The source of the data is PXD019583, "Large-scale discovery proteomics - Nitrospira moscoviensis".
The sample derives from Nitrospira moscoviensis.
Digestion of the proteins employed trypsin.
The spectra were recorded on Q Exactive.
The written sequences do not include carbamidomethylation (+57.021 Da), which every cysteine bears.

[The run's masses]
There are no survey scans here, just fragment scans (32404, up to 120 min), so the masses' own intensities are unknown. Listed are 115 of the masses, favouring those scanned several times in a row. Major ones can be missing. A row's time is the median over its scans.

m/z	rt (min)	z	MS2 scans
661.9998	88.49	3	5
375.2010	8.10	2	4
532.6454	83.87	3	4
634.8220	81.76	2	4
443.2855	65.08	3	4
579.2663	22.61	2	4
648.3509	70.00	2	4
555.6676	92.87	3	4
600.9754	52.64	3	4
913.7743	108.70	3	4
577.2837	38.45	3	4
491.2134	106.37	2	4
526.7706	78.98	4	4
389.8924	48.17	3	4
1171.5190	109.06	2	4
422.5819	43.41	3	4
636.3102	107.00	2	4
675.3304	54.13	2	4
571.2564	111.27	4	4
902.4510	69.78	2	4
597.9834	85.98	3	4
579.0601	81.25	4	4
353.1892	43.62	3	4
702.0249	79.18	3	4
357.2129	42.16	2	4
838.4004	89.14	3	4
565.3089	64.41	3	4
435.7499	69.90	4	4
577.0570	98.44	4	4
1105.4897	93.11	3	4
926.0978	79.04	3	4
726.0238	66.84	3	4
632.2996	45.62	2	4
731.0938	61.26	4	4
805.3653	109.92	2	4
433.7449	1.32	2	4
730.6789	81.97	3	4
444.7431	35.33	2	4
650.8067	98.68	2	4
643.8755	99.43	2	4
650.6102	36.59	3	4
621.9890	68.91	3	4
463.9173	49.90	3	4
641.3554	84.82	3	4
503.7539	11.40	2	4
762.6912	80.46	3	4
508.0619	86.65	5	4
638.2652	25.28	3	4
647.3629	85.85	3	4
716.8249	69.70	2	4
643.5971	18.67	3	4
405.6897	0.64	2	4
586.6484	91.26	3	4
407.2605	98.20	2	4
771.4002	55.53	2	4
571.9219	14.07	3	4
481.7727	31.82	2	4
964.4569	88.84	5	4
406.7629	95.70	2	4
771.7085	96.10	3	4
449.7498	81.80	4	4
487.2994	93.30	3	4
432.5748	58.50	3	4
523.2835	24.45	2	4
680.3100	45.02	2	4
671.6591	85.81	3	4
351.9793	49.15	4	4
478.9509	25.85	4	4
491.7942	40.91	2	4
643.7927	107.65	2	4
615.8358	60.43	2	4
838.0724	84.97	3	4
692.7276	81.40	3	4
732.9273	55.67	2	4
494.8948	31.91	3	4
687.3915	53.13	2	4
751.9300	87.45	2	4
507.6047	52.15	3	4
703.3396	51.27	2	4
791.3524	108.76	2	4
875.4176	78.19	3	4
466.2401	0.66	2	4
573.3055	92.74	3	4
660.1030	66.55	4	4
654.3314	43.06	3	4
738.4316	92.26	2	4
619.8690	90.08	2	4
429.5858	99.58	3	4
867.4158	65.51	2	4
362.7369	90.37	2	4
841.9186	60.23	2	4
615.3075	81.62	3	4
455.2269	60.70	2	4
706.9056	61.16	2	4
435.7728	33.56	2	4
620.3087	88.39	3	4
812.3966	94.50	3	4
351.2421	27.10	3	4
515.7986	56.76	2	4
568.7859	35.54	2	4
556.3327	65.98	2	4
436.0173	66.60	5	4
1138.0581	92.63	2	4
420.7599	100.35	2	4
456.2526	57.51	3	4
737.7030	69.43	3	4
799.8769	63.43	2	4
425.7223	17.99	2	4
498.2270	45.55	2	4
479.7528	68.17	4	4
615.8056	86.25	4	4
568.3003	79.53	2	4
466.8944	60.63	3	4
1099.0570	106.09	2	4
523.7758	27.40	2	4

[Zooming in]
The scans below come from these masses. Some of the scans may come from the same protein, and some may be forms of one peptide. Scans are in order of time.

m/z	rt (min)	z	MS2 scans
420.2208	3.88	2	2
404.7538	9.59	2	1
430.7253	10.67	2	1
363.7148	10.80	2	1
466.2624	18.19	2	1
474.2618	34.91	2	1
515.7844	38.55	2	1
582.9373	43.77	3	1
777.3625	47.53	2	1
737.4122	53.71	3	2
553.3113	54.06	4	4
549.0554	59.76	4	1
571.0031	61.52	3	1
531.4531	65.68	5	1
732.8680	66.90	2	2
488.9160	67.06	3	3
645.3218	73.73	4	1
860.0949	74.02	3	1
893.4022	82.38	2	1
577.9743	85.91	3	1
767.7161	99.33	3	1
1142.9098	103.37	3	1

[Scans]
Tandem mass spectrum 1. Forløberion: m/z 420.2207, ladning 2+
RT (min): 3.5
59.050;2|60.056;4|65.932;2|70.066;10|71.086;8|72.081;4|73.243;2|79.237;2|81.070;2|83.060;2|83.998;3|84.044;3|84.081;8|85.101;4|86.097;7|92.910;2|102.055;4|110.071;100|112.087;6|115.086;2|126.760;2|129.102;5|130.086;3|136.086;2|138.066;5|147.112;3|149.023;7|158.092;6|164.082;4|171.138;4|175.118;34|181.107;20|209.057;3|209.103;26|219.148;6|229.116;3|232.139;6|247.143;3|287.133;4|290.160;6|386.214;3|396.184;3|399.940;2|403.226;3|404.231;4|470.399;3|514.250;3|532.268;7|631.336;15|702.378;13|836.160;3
Fragment matches:
y1 175.118
y3 403.226
y4 532.268
y5 631.336
y6 702.378
b2 209.103
y1-NH3 158.092
y2-NH3 287.133
b3-H2O 290.160
a2 181.107
internal VE 229.116
imm. V 72.081
imm. E-H2O 84.044
imm. E 102.055
imm. H 110.071
imm. R-NH3 112.087
Top hit: HAVEVER
Assignment confidence: 0.99
From: 7-cyano-7-deazaguanine synthase (queC, A0A0K2G9F9)

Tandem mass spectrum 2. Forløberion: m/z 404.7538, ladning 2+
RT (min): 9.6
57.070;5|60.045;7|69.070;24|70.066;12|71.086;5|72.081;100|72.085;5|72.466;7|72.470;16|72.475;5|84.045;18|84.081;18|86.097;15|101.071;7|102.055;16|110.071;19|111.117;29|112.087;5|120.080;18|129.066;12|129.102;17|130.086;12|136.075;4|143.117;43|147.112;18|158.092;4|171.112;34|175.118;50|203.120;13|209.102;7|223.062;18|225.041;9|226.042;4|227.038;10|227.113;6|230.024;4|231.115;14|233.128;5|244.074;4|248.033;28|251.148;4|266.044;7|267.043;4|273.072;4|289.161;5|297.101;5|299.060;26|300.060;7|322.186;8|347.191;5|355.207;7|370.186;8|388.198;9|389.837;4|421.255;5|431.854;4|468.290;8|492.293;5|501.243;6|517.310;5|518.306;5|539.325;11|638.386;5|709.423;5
Fragment matches:
y1 147.112
y3 355.207
y4 468.290
y5 539.325
y6 638.386
y7 709.423
b2 171.112
y1-H2O 129.102
y1-NH3 130.086
a2 143.117
internal ALH 322.186
internal VALH 421.255
imm. V 72.081
imm. K-NH3 84.081
imm. L/I 86.097
imm. H 110.071
Top hit: VAVALHAK
Assignment confidence: 0.99
From: 7-cyano-7-deazaguanine synthase (queC, A0A0K2G9F9)

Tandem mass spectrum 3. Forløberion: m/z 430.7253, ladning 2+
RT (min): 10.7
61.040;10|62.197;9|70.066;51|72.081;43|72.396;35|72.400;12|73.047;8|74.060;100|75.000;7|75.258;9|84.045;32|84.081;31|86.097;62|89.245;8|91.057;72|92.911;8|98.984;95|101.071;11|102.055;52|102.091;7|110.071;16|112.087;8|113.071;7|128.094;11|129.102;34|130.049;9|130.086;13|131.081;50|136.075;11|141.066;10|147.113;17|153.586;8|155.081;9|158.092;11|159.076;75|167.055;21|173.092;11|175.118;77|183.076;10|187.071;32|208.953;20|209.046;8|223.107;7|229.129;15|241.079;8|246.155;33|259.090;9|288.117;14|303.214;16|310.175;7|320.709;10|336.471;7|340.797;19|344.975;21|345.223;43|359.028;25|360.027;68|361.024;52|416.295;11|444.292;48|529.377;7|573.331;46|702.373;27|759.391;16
Fragment matches:
y1 175.118
y2 246.155
y3 345.223
y4 444.292
y5 573.331
y6 702.373
y7 759.391
b2 159.076
b3 288.117
y1-NH3 158.092
y2-NH3 229.129
b2-H2O 141.066
a1 74.060
a2 131.081
imm. V 72.081
imm. E-H2O 84.045
imm. E 102.055
imm. R-NH3 112.087
Top hit: TGEEVVAR
Assignment confidence: 0.99
From: DUF262 domain-containing protein (NITMOv2_3340, A0A0K2GFJ8)

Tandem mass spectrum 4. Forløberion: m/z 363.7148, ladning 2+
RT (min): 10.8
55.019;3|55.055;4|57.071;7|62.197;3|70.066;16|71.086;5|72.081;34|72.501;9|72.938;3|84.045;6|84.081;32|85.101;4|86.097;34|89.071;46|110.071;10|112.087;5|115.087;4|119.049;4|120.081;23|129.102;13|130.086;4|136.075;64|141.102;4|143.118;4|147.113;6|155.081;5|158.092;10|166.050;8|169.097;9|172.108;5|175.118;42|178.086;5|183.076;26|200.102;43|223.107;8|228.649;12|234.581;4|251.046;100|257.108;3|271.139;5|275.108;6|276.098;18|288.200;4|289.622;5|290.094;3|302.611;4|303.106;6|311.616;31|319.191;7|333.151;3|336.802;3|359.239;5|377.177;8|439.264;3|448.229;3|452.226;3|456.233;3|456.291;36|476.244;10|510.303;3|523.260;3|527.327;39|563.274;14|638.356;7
Fragment matches:
y1 175.118
y2 288.200
y3 359.239
y4 456.291
y4++ 228.649
y5 527.327
b2 200.102
b3 271.139
y1-NH3 158.092
y4-NH3 439.264
y5-NH3 510.303
y6-NH3 638.356
b2-NH3 183.076
a2 172.108
imm. P 70.066
imm. Q-NH3 84.045
imm. L/I 86.097
imm. R-NH3 112.087
Top hit: AQAPALR
Assignment confidence: 0.99
From: DUF262 domain-containing protein (NITMOv2_3340, A0A0K2GFJ8)

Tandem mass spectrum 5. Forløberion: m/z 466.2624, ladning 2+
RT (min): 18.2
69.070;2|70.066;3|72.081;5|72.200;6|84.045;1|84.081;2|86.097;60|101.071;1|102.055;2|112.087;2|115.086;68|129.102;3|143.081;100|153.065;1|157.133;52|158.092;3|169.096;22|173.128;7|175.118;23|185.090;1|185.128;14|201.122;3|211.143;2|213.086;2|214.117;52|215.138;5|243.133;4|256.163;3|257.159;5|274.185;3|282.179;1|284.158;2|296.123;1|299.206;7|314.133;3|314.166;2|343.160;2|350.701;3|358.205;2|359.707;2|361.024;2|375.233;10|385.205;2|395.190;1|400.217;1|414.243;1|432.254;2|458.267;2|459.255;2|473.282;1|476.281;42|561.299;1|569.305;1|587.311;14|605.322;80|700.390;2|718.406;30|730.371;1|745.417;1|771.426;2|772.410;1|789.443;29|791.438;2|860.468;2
Fragment matches:
y1 175.118
y2 274.185
y3 375.233
y4 476.281
y5 605.322
y6 718.406
y6++ 359.707
y7 789.443
b2 143.081
b3 214.117
y1-NH3 158.092
y2-NH3 257.159
y3-NH3 358.205
y4-H2O 458.267
y4-NH3 459.255
y5-H2O 587.311
y6-H2O 700.390
y6-H2O++ 350.701
y7-H2O 771.426
y7-NH3 772.410
a2 115.086
internal AI-CO 157.133
internal TV-CO 173.128
internal AI 185.128
internal TV 201.122
internal IE-CO 215.138
internal IE 243.133
internal AAI 256.163
internal AAIE 385.205
imm. V 72.081
imm. E-H2O 84.045
imm. L/I 86.097
imm. E 102.055
imm. R-NH3 112.087
Top hit: AAAIETTVR
Assignment confidence: 0.99
From: DUF262 domain-containing protein (NITMOv2_3340, A0A0K2GFJ8)

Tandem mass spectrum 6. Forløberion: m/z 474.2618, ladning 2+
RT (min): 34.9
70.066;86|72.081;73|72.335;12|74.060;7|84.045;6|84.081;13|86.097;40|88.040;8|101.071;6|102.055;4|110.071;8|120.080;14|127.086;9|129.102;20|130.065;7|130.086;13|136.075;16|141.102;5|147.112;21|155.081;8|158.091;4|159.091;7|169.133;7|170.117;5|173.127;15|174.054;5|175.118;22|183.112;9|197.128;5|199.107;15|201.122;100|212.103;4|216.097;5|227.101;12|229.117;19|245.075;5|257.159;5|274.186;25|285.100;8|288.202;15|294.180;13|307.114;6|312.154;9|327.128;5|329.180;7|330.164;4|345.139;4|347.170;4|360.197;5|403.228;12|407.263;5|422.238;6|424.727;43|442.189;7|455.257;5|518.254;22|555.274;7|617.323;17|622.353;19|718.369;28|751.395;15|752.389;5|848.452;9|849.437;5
Fragment matches:
y1 147.112
y2 294.180
y3 407.263
y5 622.353
y6 751.395
y7 848.452
y7++ 424.727
b2 197.128
y1-H2O 129.102
y1-NH3 130.086
a2 169.133
internal ESQ-H2O 327.128
internal SQL 329.180
internal ESQ 345.139
internal PESQ 442.189
internal PESQL 555.274
imm. P 70.066
imm. V 72.081
imm. E-H2O 84.045
imm. K-NH3 84.081
imm. L/I 86.097
imm. Q 101.071
imm. E 102.055
imm. F 120.080
Top hit: VPESQLFK
Assignment confidence: 0.99
From: DUF262 domain-containing protein (NITMOv2_3340, A0A0K2GFJ8)

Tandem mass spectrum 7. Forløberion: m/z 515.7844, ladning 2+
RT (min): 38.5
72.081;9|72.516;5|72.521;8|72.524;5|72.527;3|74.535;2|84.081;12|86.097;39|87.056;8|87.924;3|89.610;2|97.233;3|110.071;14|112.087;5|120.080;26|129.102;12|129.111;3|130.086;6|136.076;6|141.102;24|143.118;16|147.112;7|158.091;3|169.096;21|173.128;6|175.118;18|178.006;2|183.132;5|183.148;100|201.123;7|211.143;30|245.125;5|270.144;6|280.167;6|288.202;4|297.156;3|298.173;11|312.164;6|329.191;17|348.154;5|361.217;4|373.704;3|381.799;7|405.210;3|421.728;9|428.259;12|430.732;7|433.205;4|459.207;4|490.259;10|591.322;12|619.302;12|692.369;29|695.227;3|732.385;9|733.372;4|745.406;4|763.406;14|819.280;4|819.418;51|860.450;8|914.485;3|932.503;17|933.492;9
Fragment matches:
y1 175.118
y3 329.191
y4 428.259
y5 591.322
y6 692.369
y7 763.406
y8 860.450
y8++ 430.732
y1-NH3 158.091
y3-NH3 312.164
y8-H2O++ 421.728
a2 143.118
internal PAT 270.144
internal PATY 433.205
imm. V 72.081
imm. L/I 86.097
imm. R-NH3 112.087
imm. R 129.111
imm. Y 136.076
Top hit: GIPATYVPGR
Assignment confidence: 0.99
From: 7-cyano-7-deazaguanine synthase (queC, A0A0K2G9F9)

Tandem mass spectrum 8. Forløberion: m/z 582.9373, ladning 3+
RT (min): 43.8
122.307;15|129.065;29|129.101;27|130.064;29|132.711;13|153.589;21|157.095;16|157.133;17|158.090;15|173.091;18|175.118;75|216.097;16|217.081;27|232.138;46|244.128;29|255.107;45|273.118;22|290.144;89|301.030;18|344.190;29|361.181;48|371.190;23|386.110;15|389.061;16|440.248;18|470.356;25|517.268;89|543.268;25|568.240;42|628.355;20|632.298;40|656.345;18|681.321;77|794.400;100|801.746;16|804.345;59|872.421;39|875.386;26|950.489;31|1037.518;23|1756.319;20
Fragment matches:
y1 175.118
y2 232.138
y3 361.181
y5 517.268
y6 632.298
y8 804.345
y9 875.386
b4 543.268
b5 656.345
b7 872.421
y1-NH3 158.090
a5 628.355
Top hit: AREWLSEAGDDGVEGR
Assignment confidence: 0.99
From: DUF262 domain-containing protein (NITMOv2_3340, A0A0K2GFJ8)
Likely interfering peptide: GASGVLLYDDR, 2+, precursor 583.29. Ions: b2 129.065, b3 216.097, b4 273.118, y2 290.144, y5 681.321, y6 794.400, y8 950.489, y9 1037.518

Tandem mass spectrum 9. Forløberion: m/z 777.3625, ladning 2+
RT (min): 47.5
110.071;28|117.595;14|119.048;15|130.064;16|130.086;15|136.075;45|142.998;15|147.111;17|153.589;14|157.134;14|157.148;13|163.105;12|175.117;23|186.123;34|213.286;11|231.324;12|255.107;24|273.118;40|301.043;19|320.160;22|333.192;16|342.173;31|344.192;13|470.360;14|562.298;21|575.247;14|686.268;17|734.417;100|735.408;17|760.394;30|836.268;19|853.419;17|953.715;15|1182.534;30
Fragment matches:
y1 147.111
y2 333.192
y4 562.298
y6 853.419
y9 1182.534
b3 273.118
y1-NH3 130.086
b3-H2O 255.107
imm. Y 136.075
Top hit: GTNVEEAYQTQWK
Assignment confidence: 0.99
From: DUF262 domain-containing protein (NITMOv2_3340, A0A0K2GFJ8)

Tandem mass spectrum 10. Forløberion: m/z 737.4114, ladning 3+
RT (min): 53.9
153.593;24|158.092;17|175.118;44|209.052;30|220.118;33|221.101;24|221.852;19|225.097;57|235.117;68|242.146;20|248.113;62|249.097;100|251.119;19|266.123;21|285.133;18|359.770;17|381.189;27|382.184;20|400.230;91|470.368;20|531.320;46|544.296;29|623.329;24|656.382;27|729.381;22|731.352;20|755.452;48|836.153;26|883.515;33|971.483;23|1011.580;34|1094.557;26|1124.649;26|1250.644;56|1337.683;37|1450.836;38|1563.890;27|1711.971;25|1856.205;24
Fragment matches:
y1 175.118
y4 400.230
y6 656.382
y7 755.452
y8 883.515
y9 1011.580
y10 1124.649
y14 1450.836
b2 266.123
y1-NH3 158.092
b2-H2O 248.113
b2-NH3 249.097
internal HP 235.117
internal HF 285.133
internal PHF 382.184
internal PHFLGA 623.329
Top hit: QHPHFLGAVVLQQVQKPAGR
Assignment confidence: 0.90
From: DUF262 domain-containing protein (NITMOv2_3340, A0A0K2GFJ8)

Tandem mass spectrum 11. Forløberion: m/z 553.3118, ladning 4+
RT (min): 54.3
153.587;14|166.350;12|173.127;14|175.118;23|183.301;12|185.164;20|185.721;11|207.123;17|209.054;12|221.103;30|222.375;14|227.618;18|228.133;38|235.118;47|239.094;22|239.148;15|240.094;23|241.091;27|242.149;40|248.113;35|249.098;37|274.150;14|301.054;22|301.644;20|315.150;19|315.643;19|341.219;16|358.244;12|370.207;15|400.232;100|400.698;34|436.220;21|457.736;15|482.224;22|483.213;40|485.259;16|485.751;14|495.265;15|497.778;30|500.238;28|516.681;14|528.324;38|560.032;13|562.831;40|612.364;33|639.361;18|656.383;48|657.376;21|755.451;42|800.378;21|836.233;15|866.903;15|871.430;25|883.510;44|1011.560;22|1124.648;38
The same neutral mass as scan 10, in a different charge state and at about the same time. Recurring here: that scan's y1, y4, y6, y7, y8, y9 and y10.
Fragment matches:
y1 175.118
y4 400.232
y5 528.324
y6 656.383
y7 755.451
y8 883.510
y9 1011.560
y10 1124.648
y10++ 562.831
y11++ 612.364
b4 500.238
y6-NH3 639.361
y9-NH3++ 497.778
b2-H2O 248.113
b2-NH3 249.098
b4-H2O 482.224
b4-NH3 483.213
b5-H2O++ 315.150
b5-NH3++ 315.643
b7-NH3 800.378
b7-NH3++ 400.698
b8-NH3 871.430
b8-NH3++ 436.220
b9-H2O++ 485.259
b9-NH3++ 485.751
internal HP-CO 207.123
internal QV 228.133
internal HP 235.118
internal LQ 242.149
internal VLQ 341.219
internal LQQ 370.207
Top hit: QHPHFLGAVVLQQVQKPAGR
Assignment confidence: 0.99
From: DUF262 domain-containing protein (NITMOv2_3340, A0A0K2GFJ8)

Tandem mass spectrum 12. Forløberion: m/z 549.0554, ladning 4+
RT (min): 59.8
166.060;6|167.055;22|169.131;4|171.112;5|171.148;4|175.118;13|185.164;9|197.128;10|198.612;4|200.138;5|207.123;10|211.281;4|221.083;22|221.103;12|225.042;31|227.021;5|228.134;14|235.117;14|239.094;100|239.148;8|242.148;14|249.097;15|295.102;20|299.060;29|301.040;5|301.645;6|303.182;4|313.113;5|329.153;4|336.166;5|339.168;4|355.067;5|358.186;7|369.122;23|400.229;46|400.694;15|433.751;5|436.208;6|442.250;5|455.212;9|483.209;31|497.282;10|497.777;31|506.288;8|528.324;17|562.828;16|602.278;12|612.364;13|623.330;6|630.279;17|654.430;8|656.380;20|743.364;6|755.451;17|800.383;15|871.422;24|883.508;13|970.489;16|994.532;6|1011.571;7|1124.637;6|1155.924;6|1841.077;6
Against scan 10, the neutral mass is about 17.02 Da lighter. Shared peaks include scan 10's y1, y4, y6, y7, y8, y9 and y10. Moved by the same mass: that scan's b2 to 249.097.
Fragment matches:
y1 175.118
y3 303.182
y4 400.229
y5 528.324
y6 656.380
y7 755.451
y8 883.508
y9 1011.571
y9++ 506.288
y10 1124.637
y10++ 562.828
y11++ 612.364
b2 249.097
b4 483.209
b5 630.279
b6 743.364
b7 800.383
b7++ 400.694
b8 871.422
b8++ 436.208
b9 970.489
y8-NH3++ 433.751
y9-NH3 994.532
y9-NH3++ 497.777
a2 221.103
a4 455.212
internal LG 171.112
internal QV-CO 200.138
internal HP-CO 207.123
internal QV 228.134
internal HP 235.117
internal LQ 242.148
internal PHFLGA 623.330
Top hit: [-17.0265]-QHPHFLGAVVLQQVQKPAGR
Assignment confidence: 0.99
From: DUF262 domain-containing protein (NITMOv2_3340, A0A0K2GFJ8)

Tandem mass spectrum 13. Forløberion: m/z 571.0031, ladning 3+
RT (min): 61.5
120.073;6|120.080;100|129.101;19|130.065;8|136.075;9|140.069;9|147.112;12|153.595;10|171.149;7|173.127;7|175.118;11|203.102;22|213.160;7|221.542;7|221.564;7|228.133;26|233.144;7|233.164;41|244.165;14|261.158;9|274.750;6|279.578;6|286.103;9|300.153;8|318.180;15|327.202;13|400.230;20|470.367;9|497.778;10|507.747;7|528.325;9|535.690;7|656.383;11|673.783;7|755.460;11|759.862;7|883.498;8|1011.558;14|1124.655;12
Compared with scan 10, the neutral mass is about 499.22 Da lighter. Recurring here: that scan's y1, y4, y6, y7, y8, y9 and y10.
Fragment matches:
y1 175.118
y4 400.230
y5 528.325
y6 656.383
y7 755.460
y8 883.498
y9 1011.558
y10 1124.655
b2 261.158
b3 318.180
y9-NH3++ 497.778
a2 233.164
internal VL 213.160
internal QV 228.133
internal GAVV 327.202
imm. F 120.080
Top hit: FLGAVVLQQVQKPAGR
Assignment confidence: 0.99
From: DUF262 domain-containing protein (NITMOv2_3340, A0A0K2GFJ8)

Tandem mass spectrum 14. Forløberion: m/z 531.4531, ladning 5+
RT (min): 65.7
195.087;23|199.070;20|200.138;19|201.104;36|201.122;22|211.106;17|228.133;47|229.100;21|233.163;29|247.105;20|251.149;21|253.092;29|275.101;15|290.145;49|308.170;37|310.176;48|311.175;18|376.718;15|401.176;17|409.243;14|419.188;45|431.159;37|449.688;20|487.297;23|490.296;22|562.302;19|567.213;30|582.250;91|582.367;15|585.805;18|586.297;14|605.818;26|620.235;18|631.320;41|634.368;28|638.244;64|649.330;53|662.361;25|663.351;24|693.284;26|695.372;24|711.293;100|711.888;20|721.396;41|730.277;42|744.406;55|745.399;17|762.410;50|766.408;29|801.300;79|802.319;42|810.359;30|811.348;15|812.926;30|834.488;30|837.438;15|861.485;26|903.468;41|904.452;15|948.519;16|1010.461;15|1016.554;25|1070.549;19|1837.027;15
Fragment matches:
y2 310.176
y3 409.243
y6 695.372
y7 766.408
y8 903.468
y9 1016.554
y11++ 605.818
y12++ 662.361
y13++ 711.888
y15++ 812.926
b7 730.277
b9++ 449.688
internal LGH 308.170
internal PMSD 431.159
Top hit: YADHDAGAPMSDVLGHIHAASQVYK
Assignment confidence: 0.99
From: DUF262 domain-containing protein (NITMOv2_3340, A0A0K2GFJ8)
Likely interfering peptide: ESIIHSLVEYEDR, 3+, precursor 530.60. Ions: y2 290.145, y3 419.188, y4 582.250, y5 711.293, y6 810.359

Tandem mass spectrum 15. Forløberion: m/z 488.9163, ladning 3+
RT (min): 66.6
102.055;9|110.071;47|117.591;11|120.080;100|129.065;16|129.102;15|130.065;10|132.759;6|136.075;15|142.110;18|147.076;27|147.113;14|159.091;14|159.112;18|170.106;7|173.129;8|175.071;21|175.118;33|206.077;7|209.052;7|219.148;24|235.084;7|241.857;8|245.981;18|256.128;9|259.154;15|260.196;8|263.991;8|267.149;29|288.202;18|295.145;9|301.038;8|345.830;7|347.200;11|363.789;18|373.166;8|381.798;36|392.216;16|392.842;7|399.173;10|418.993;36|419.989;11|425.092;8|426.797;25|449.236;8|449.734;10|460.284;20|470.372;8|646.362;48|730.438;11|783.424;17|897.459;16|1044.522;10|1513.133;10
Fragment matches:
y1 175.118
y3 347.200
y4 460.284
y5 646.362
y6 783.424
y6++ 392.216
y7 897.459
y7++ 449.236
y8 1044.522
b2 175.071
b3-H2O 256.128
a2 147.076
internal FNH 399.173
imm. H 110.071
imm. F 120.080
imm. W 159.091
Top hit: SSVFFNHWLTAR
Assignment confidence: 0.99
From: DUF262 domain-containing protein (NITMOv2_3340, A0A0K2GFJ8)

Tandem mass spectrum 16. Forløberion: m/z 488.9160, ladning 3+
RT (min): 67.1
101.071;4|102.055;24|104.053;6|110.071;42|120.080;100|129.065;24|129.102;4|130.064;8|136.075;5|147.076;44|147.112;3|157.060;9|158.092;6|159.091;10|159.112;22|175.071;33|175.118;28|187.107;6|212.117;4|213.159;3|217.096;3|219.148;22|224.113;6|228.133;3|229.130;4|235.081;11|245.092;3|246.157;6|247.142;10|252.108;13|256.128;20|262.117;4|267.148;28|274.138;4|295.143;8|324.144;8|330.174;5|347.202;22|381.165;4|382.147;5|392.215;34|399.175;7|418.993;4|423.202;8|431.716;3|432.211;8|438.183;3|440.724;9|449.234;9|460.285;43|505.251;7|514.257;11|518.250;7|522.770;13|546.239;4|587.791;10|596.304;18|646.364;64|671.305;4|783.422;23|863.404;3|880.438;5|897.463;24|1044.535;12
Same precursor as scan 15 and at about the same time. Shared peaks include that scan's y3, y4, y5, y6, y6++, y7, y7++ and y8.
Fragment matches:
y1 175.118
y2 246.157
y3 347.202
y4 460.285
y5 646.364
y6 783.422
y6++ 392.215
y7 897.463
y7++ 449.234
y8 1044.535
y8++ 522.770
y9++ 596.304
b2 175.071
b3 274.138
y1-NH3 158.092
y2-NH3 229.130
y3-NH3 330.174
y7-NH3 880.438
y7-NH3++ 440.724
y8-NH3++ 514.257
y9-NH3++ 587.791
b2-H2O 157.060
b3-H2O 256.128
a2 147.076
internal SV-CO 159.112
internal SV 187.107
internal VF-CO 219.148
internal NH-CO 224.113
internal VF 247.142
internal NH 252.108
internal FN 262.117
internal FF-CO 267.148
internal FF 295.143
internal HW 324.144
internal FNH 399.175
internal NHW 438.183
imm. H 110.071
imm. F 120.080
imm. W 159.091
Top hit: SSVFFNHWLTAR
Assignment confidence: 0.99
From: DUF262 domain-containing protein (NITMOv2_3340, A0A0K2GFJ8)

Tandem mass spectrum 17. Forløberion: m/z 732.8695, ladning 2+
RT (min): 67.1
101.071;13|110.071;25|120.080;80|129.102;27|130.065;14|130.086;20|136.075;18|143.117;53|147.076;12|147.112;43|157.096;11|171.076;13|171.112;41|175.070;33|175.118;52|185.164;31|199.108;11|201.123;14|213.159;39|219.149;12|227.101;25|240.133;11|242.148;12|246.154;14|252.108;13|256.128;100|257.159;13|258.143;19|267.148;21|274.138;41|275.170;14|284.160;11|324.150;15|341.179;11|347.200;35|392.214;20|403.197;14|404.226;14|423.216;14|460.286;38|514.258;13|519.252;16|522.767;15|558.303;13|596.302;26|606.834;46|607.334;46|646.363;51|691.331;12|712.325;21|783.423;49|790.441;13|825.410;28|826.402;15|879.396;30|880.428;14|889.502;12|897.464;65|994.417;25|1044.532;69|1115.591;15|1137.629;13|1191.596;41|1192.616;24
The same neutral mass as scan 16, in a different charge state and at about the same time. The peaks in common include that scan's y4, y5, y6, y6++, y7, y8, y8++ and y9++.
Fragment matches:
y1 175.118
y2 246.154
y3 347.200
y4 460.286
y5 646.363
y6 783.423
y6++ 392.214
y7 897.464
y8 1044.532
y8++ 522.767
y9 1191.596
y9++ 596.302
b2 175.070
b3 274.138
y7-NH3 880.428
y8-NH3++ 514.258
b3-H2O 256.128
b4-H2O 403.197
a2 147.076
internal NH 252.108
imm. H 110.071
imm. F 120.080
Top hit: SSVFFNHWLTAR
Assignment confidence: 0.99
From: DUF262 domain-containing protein (NITMOv2_3340, A0A0K2GFJ8)

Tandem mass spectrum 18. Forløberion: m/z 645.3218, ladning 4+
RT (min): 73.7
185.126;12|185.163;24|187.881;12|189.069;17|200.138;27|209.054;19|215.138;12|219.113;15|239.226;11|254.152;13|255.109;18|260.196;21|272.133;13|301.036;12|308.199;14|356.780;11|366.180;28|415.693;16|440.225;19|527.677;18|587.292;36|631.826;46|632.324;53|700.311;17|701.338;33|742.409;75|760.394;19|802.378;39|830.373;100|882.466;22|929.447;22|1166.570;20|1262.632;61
Fragment matches:
y2 260.196
y11 1262.632
y11++ 631.826
b2 272.133
b4 440.225
b5 587.292
b6 701.338
b7 830.373
b7++ 415.693
b8 929.447
b2-NH3 255.109
a7 802.378
internal MG 189.069
internal AK 200.138
internal TL 215.138
internal AF 219.113
internal PPI 308.199
y11++ iso1 632.324
Top hit: DRPAFNEVMGAKPPINYDAMTLK
Assignment confidence: 0.90
From: DUF262 domain-containing protein (NITMOv2_3340, A0A0K2GFJ8)

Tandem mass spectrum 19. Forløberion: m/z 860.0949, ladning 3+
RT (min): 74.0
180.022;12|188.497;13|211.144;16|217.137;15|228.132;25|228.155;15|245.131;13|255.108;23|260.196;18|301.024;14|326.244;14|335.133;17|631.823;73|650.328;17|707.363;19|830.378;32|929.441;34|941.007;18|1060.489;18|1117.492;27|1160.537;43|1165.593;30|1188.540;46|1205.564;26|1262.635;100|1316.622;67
Same neutral mass as scan 18, in a different charge state and at about the same time. Shared peaks include scan 18's b7, b8, y2, y11 and y11++.
Fragment matches:
y2 260.196
y10 1165.593
y11 1262.635
y11++ 631.823
b7 830.378
b8 929.441
b9 1060.489
b10 1117.492
b11 1188.540
b12 1316.622
b13++ 707.363
b2-NH3 255.108
internal PI 211.144
internal IN 228.132
Top hit: DRPAFNEVMGAKPPINYDAMTLK
Assignment confidence: 0.90
From: DUF262 domain-containing protein (NITMOv2_3340, A0A0K2GFJ8)

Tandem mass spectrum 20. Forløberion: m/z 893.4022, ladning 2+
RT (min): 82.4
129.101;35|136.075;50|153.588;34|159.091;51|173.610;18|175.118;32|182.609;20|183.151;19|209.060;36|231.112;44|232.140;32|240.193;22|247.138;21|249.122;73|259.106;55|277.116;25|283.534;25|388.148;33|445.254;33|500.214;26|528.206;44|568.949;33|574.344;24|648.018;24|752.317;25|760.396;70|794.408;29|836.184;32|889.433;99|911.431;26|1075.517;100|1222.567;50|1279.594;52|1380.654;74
Fragment matches:
y1 175.118
y2 232.140
y4 445.254
y7 760.396
y8 889.433
y9 1075.517
y10 1222.567
y11 1279.594
y12 1380.654
b2 277.116
b2-H2O 259.106
b3-H2O 388.148
a2 249.122
imm. W 159.091
Top hit: EFETGFWESEVNVGR
Assignment confidence: 0.99
From: DUF262 domain-containing protein (NITMOv2_3340, A0A0K2GFJ8)

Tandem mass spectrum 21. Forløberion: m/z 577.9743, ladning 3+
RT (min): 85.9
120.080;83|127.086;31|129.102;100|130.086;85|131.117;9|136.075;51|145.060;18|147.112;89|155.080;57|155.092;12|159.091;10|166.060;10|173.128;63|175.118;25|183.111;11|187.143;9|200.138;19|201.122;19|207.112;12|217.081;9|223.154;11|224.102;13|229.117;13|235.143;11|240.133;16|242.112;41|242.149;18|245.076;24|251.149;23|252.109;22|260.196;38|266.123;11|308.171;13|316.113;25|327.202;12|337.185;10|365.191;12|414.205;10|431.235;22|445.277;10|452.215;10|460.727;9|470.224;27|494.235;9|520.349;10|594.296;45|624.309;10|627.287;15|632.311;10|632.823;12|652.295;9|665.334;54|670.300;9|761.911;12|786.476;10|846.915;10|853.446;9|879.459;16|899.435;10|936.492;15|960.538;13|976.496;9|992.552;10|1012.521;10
Fragment matches:
y1 175.118
y3 431.235
y4 594.296
y5 665.334
y7 879.459
y8 992.552
b6 627.287
b8 853.446
y3-NH3 414.205
b9-H2O 936.492
a2 145.060
internal GLH 308.171
imm. F 120.080
imm. Y 136.075
Top hit: DGFGLHLLTIAYQQR
Assignment confidence: 0.99
From: 7-cyano-7-deazaguanine synthase (queC, A0A0K2G9F9)

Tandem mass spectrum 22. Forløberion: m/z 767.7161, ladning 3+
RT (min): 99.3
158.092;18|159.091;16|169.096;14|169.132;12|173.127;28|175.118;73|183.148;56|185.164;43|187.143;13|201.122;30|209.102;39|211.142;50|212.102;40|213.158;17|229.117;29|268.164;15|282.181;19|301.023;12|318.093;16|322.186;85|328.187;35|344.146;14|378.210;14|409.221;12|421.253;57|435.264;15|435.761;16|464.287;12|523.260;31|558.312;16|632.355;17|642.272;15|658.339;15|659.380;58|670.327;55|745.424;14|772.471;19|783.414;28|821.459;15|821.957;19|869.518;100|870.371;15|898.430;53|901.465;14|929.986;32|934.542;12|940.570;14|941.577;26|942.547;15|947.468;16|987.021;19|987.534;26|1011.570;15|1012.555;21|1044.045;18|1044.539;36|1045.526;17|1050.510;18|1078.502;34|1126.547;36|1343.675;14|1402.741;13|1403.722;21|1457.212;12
Fragment matches:
y1 175.118
y3 409.221
y4 523.260
y5 670.327
y6 783.414
y7 898.430
y9 1126.547
b2 209.102
b3 322.186
b4 421.253
b6 632.355
b13 1403.722
y1-NH3 158.092
internal SDD 318.093
internal DDL 344.146
internal PNLSDD 642.272
Top hit: AHLVPNLSDDLDLDLFNAYR
Assignment confidence: 0.99
From: Uncharacterized protein (NITMOv2_3488, A0A0K2GFZ4)

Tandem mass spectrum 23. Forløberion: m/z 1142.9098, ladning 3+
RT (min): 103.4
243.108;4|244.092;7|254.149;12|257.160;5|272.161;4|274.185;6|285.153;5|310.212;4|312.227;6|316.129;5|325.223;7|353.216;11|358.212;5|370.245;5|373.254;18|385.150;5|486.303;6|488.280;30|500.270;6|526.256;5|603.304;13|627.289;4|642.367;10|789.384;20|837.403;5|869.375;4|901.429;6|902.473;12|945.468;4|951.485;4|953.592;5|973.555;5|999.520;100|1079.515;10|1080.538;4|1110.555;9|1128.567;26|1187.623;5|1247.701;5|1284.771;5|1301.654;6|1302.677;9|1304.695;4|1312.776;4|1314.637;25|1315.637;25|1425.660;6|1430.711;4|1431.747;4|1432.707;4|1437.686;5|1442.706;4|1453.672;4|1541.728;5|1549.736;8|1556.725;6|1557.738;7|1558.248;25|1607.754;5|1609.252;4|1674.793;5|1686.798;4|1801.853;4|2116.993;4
Fragment matches:
y2 274.185
y3 373.254
y4 488.280
y5 603.304
y6 789.384
y7 902.473
y8 999.520
y8++ 500.270
y9 1128.567
y10 1314.637
y11 1442.706
y12 1556.725
y20++ 1315.637
y24++ 1558.248
b3 312.227
b8 953.592
b11 1312.776
y2-NH3 257.160
y9-H2O 1110.555
y11-NH3 1425.660
y24-NH3++ 1549.736
a11 1284.771
internal NQ 243.108
internal NE 244.092
internal VPL 310.212
internal WE 316.129
internal PLF 358.212
internal PLFQR 642.367
y12 iso1 1557.738
Top hit: LVVPLFQRPYVWNEENQWEPLWDDVVR
Assignment confidence: 0.99
From: DUF262 domain-containing protein (NITMOv2_3340, A0A0K2GFJ8)

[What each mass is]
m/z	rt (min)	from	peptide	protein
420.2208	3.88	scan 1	HAVEVER	queC
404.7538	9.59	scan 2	VAVALHAK	queC
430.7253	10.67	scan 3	TGEEVVAR	DUF262 domain-containing protein (A0A0K2GFJ8)
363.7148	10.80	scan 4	AQAPALR	DUF262 domain-containing protein (A0A0K2GFJ8)
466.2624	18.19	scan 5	AAAIETTVR	DUF262 domain-containing protein (A0A0K2GFJ8)
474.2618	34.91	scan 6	VPESQLFK	DUF262 domain-containing protein (A0A0K2GFJ8)
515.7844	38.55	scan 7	GIPATYVPGR	queC
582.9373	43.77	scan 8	AREWLSEAGDDGVEGR	DUF262 domain-containing protein (A0A0K2GFJ8)
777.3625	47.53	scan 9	GTNVEEAYQTQWK	DUF262 domain-containing protein (A0A0K2GFJ8)
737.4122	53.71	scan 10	QHPHFLGAVVLQQVQKPAGR	DUF262 domain-containing protein (A0A0K2GFJ8)
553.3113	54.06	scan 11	QHPHFLGAVVLQQVQKPAGR	DUF262 domain-containing protein (A0A0K2GFJ8)
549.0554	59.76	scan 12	[-17.0265]-QHPHFLGAVVLQQVQKPAGR	DUF262 domain-containing protein (A0A0K2GFJ8)
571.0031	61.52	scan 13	FLGAVVLQQVQKPAGR	DUF262 domain-containing protein (A0A0K2GFJ8)
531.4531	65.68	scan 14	YADHDAGAPMSDVLGHIHAASQVYK	DUF262 domain-containing protein (A0A0K2GFJ8)
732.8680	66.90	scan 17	SSVFFNHWLTAR	DUF262 domain-containing protein (A0A0K2GFJ8)
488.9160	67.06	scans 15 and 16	SSVFFNHWLTAR	DUF262 domain-containing protein (A0A0K2GFJ8)
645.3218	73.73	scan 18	DRPAFNEVMGAKPPINYDAMTLK	DUF262 domain-containing protein (A0A0K2GFJ8)
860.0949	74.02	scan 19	DRPAFNEVMGAKPPINYDAMTLK	DUF262 domain-containing protein (A0A0K2GFJ8)
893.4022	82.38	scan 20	EFETGFWESEVNVGR	DUF262 domain-containing protein (A0A0K2GFJ8)
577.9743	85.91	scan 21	DGFGLHLLTIAYQQR	queC
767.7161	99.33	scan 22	AHLVPNLSDDLDLDLFNAYR	Uncharacterized protein (A0A0K2GFZ4)
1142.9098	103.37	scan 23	LVVPLFQRPYVWNEENQWEPLWDDVVR	DUF262 domain-containing protein (A0A0K2GFJ8)

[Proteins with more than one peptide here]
- Scans 1, 2, 7 and 21: 4 peptides of 7-cyano-7-deazaguanine synthase (queC, A0A0K2G9F9). These scans cover residues 29-50, 54-61 and 96-105 of its 232 residues.
- Scans 3, 4, 5, 6, 8, 9, 10, 11, 12, 13, 14, 15, 16, 17, 18, 19, 20 and 23: 13 peptides of DUF262 domain-containing protein (NITMOv2_3340, A0A0K2GFJ8). These scans cover residues 18-44, 57-76, 108-114, 141-163, 178-202, 250-277, 283-302, 311-335 and 381-388 of its 731 residues.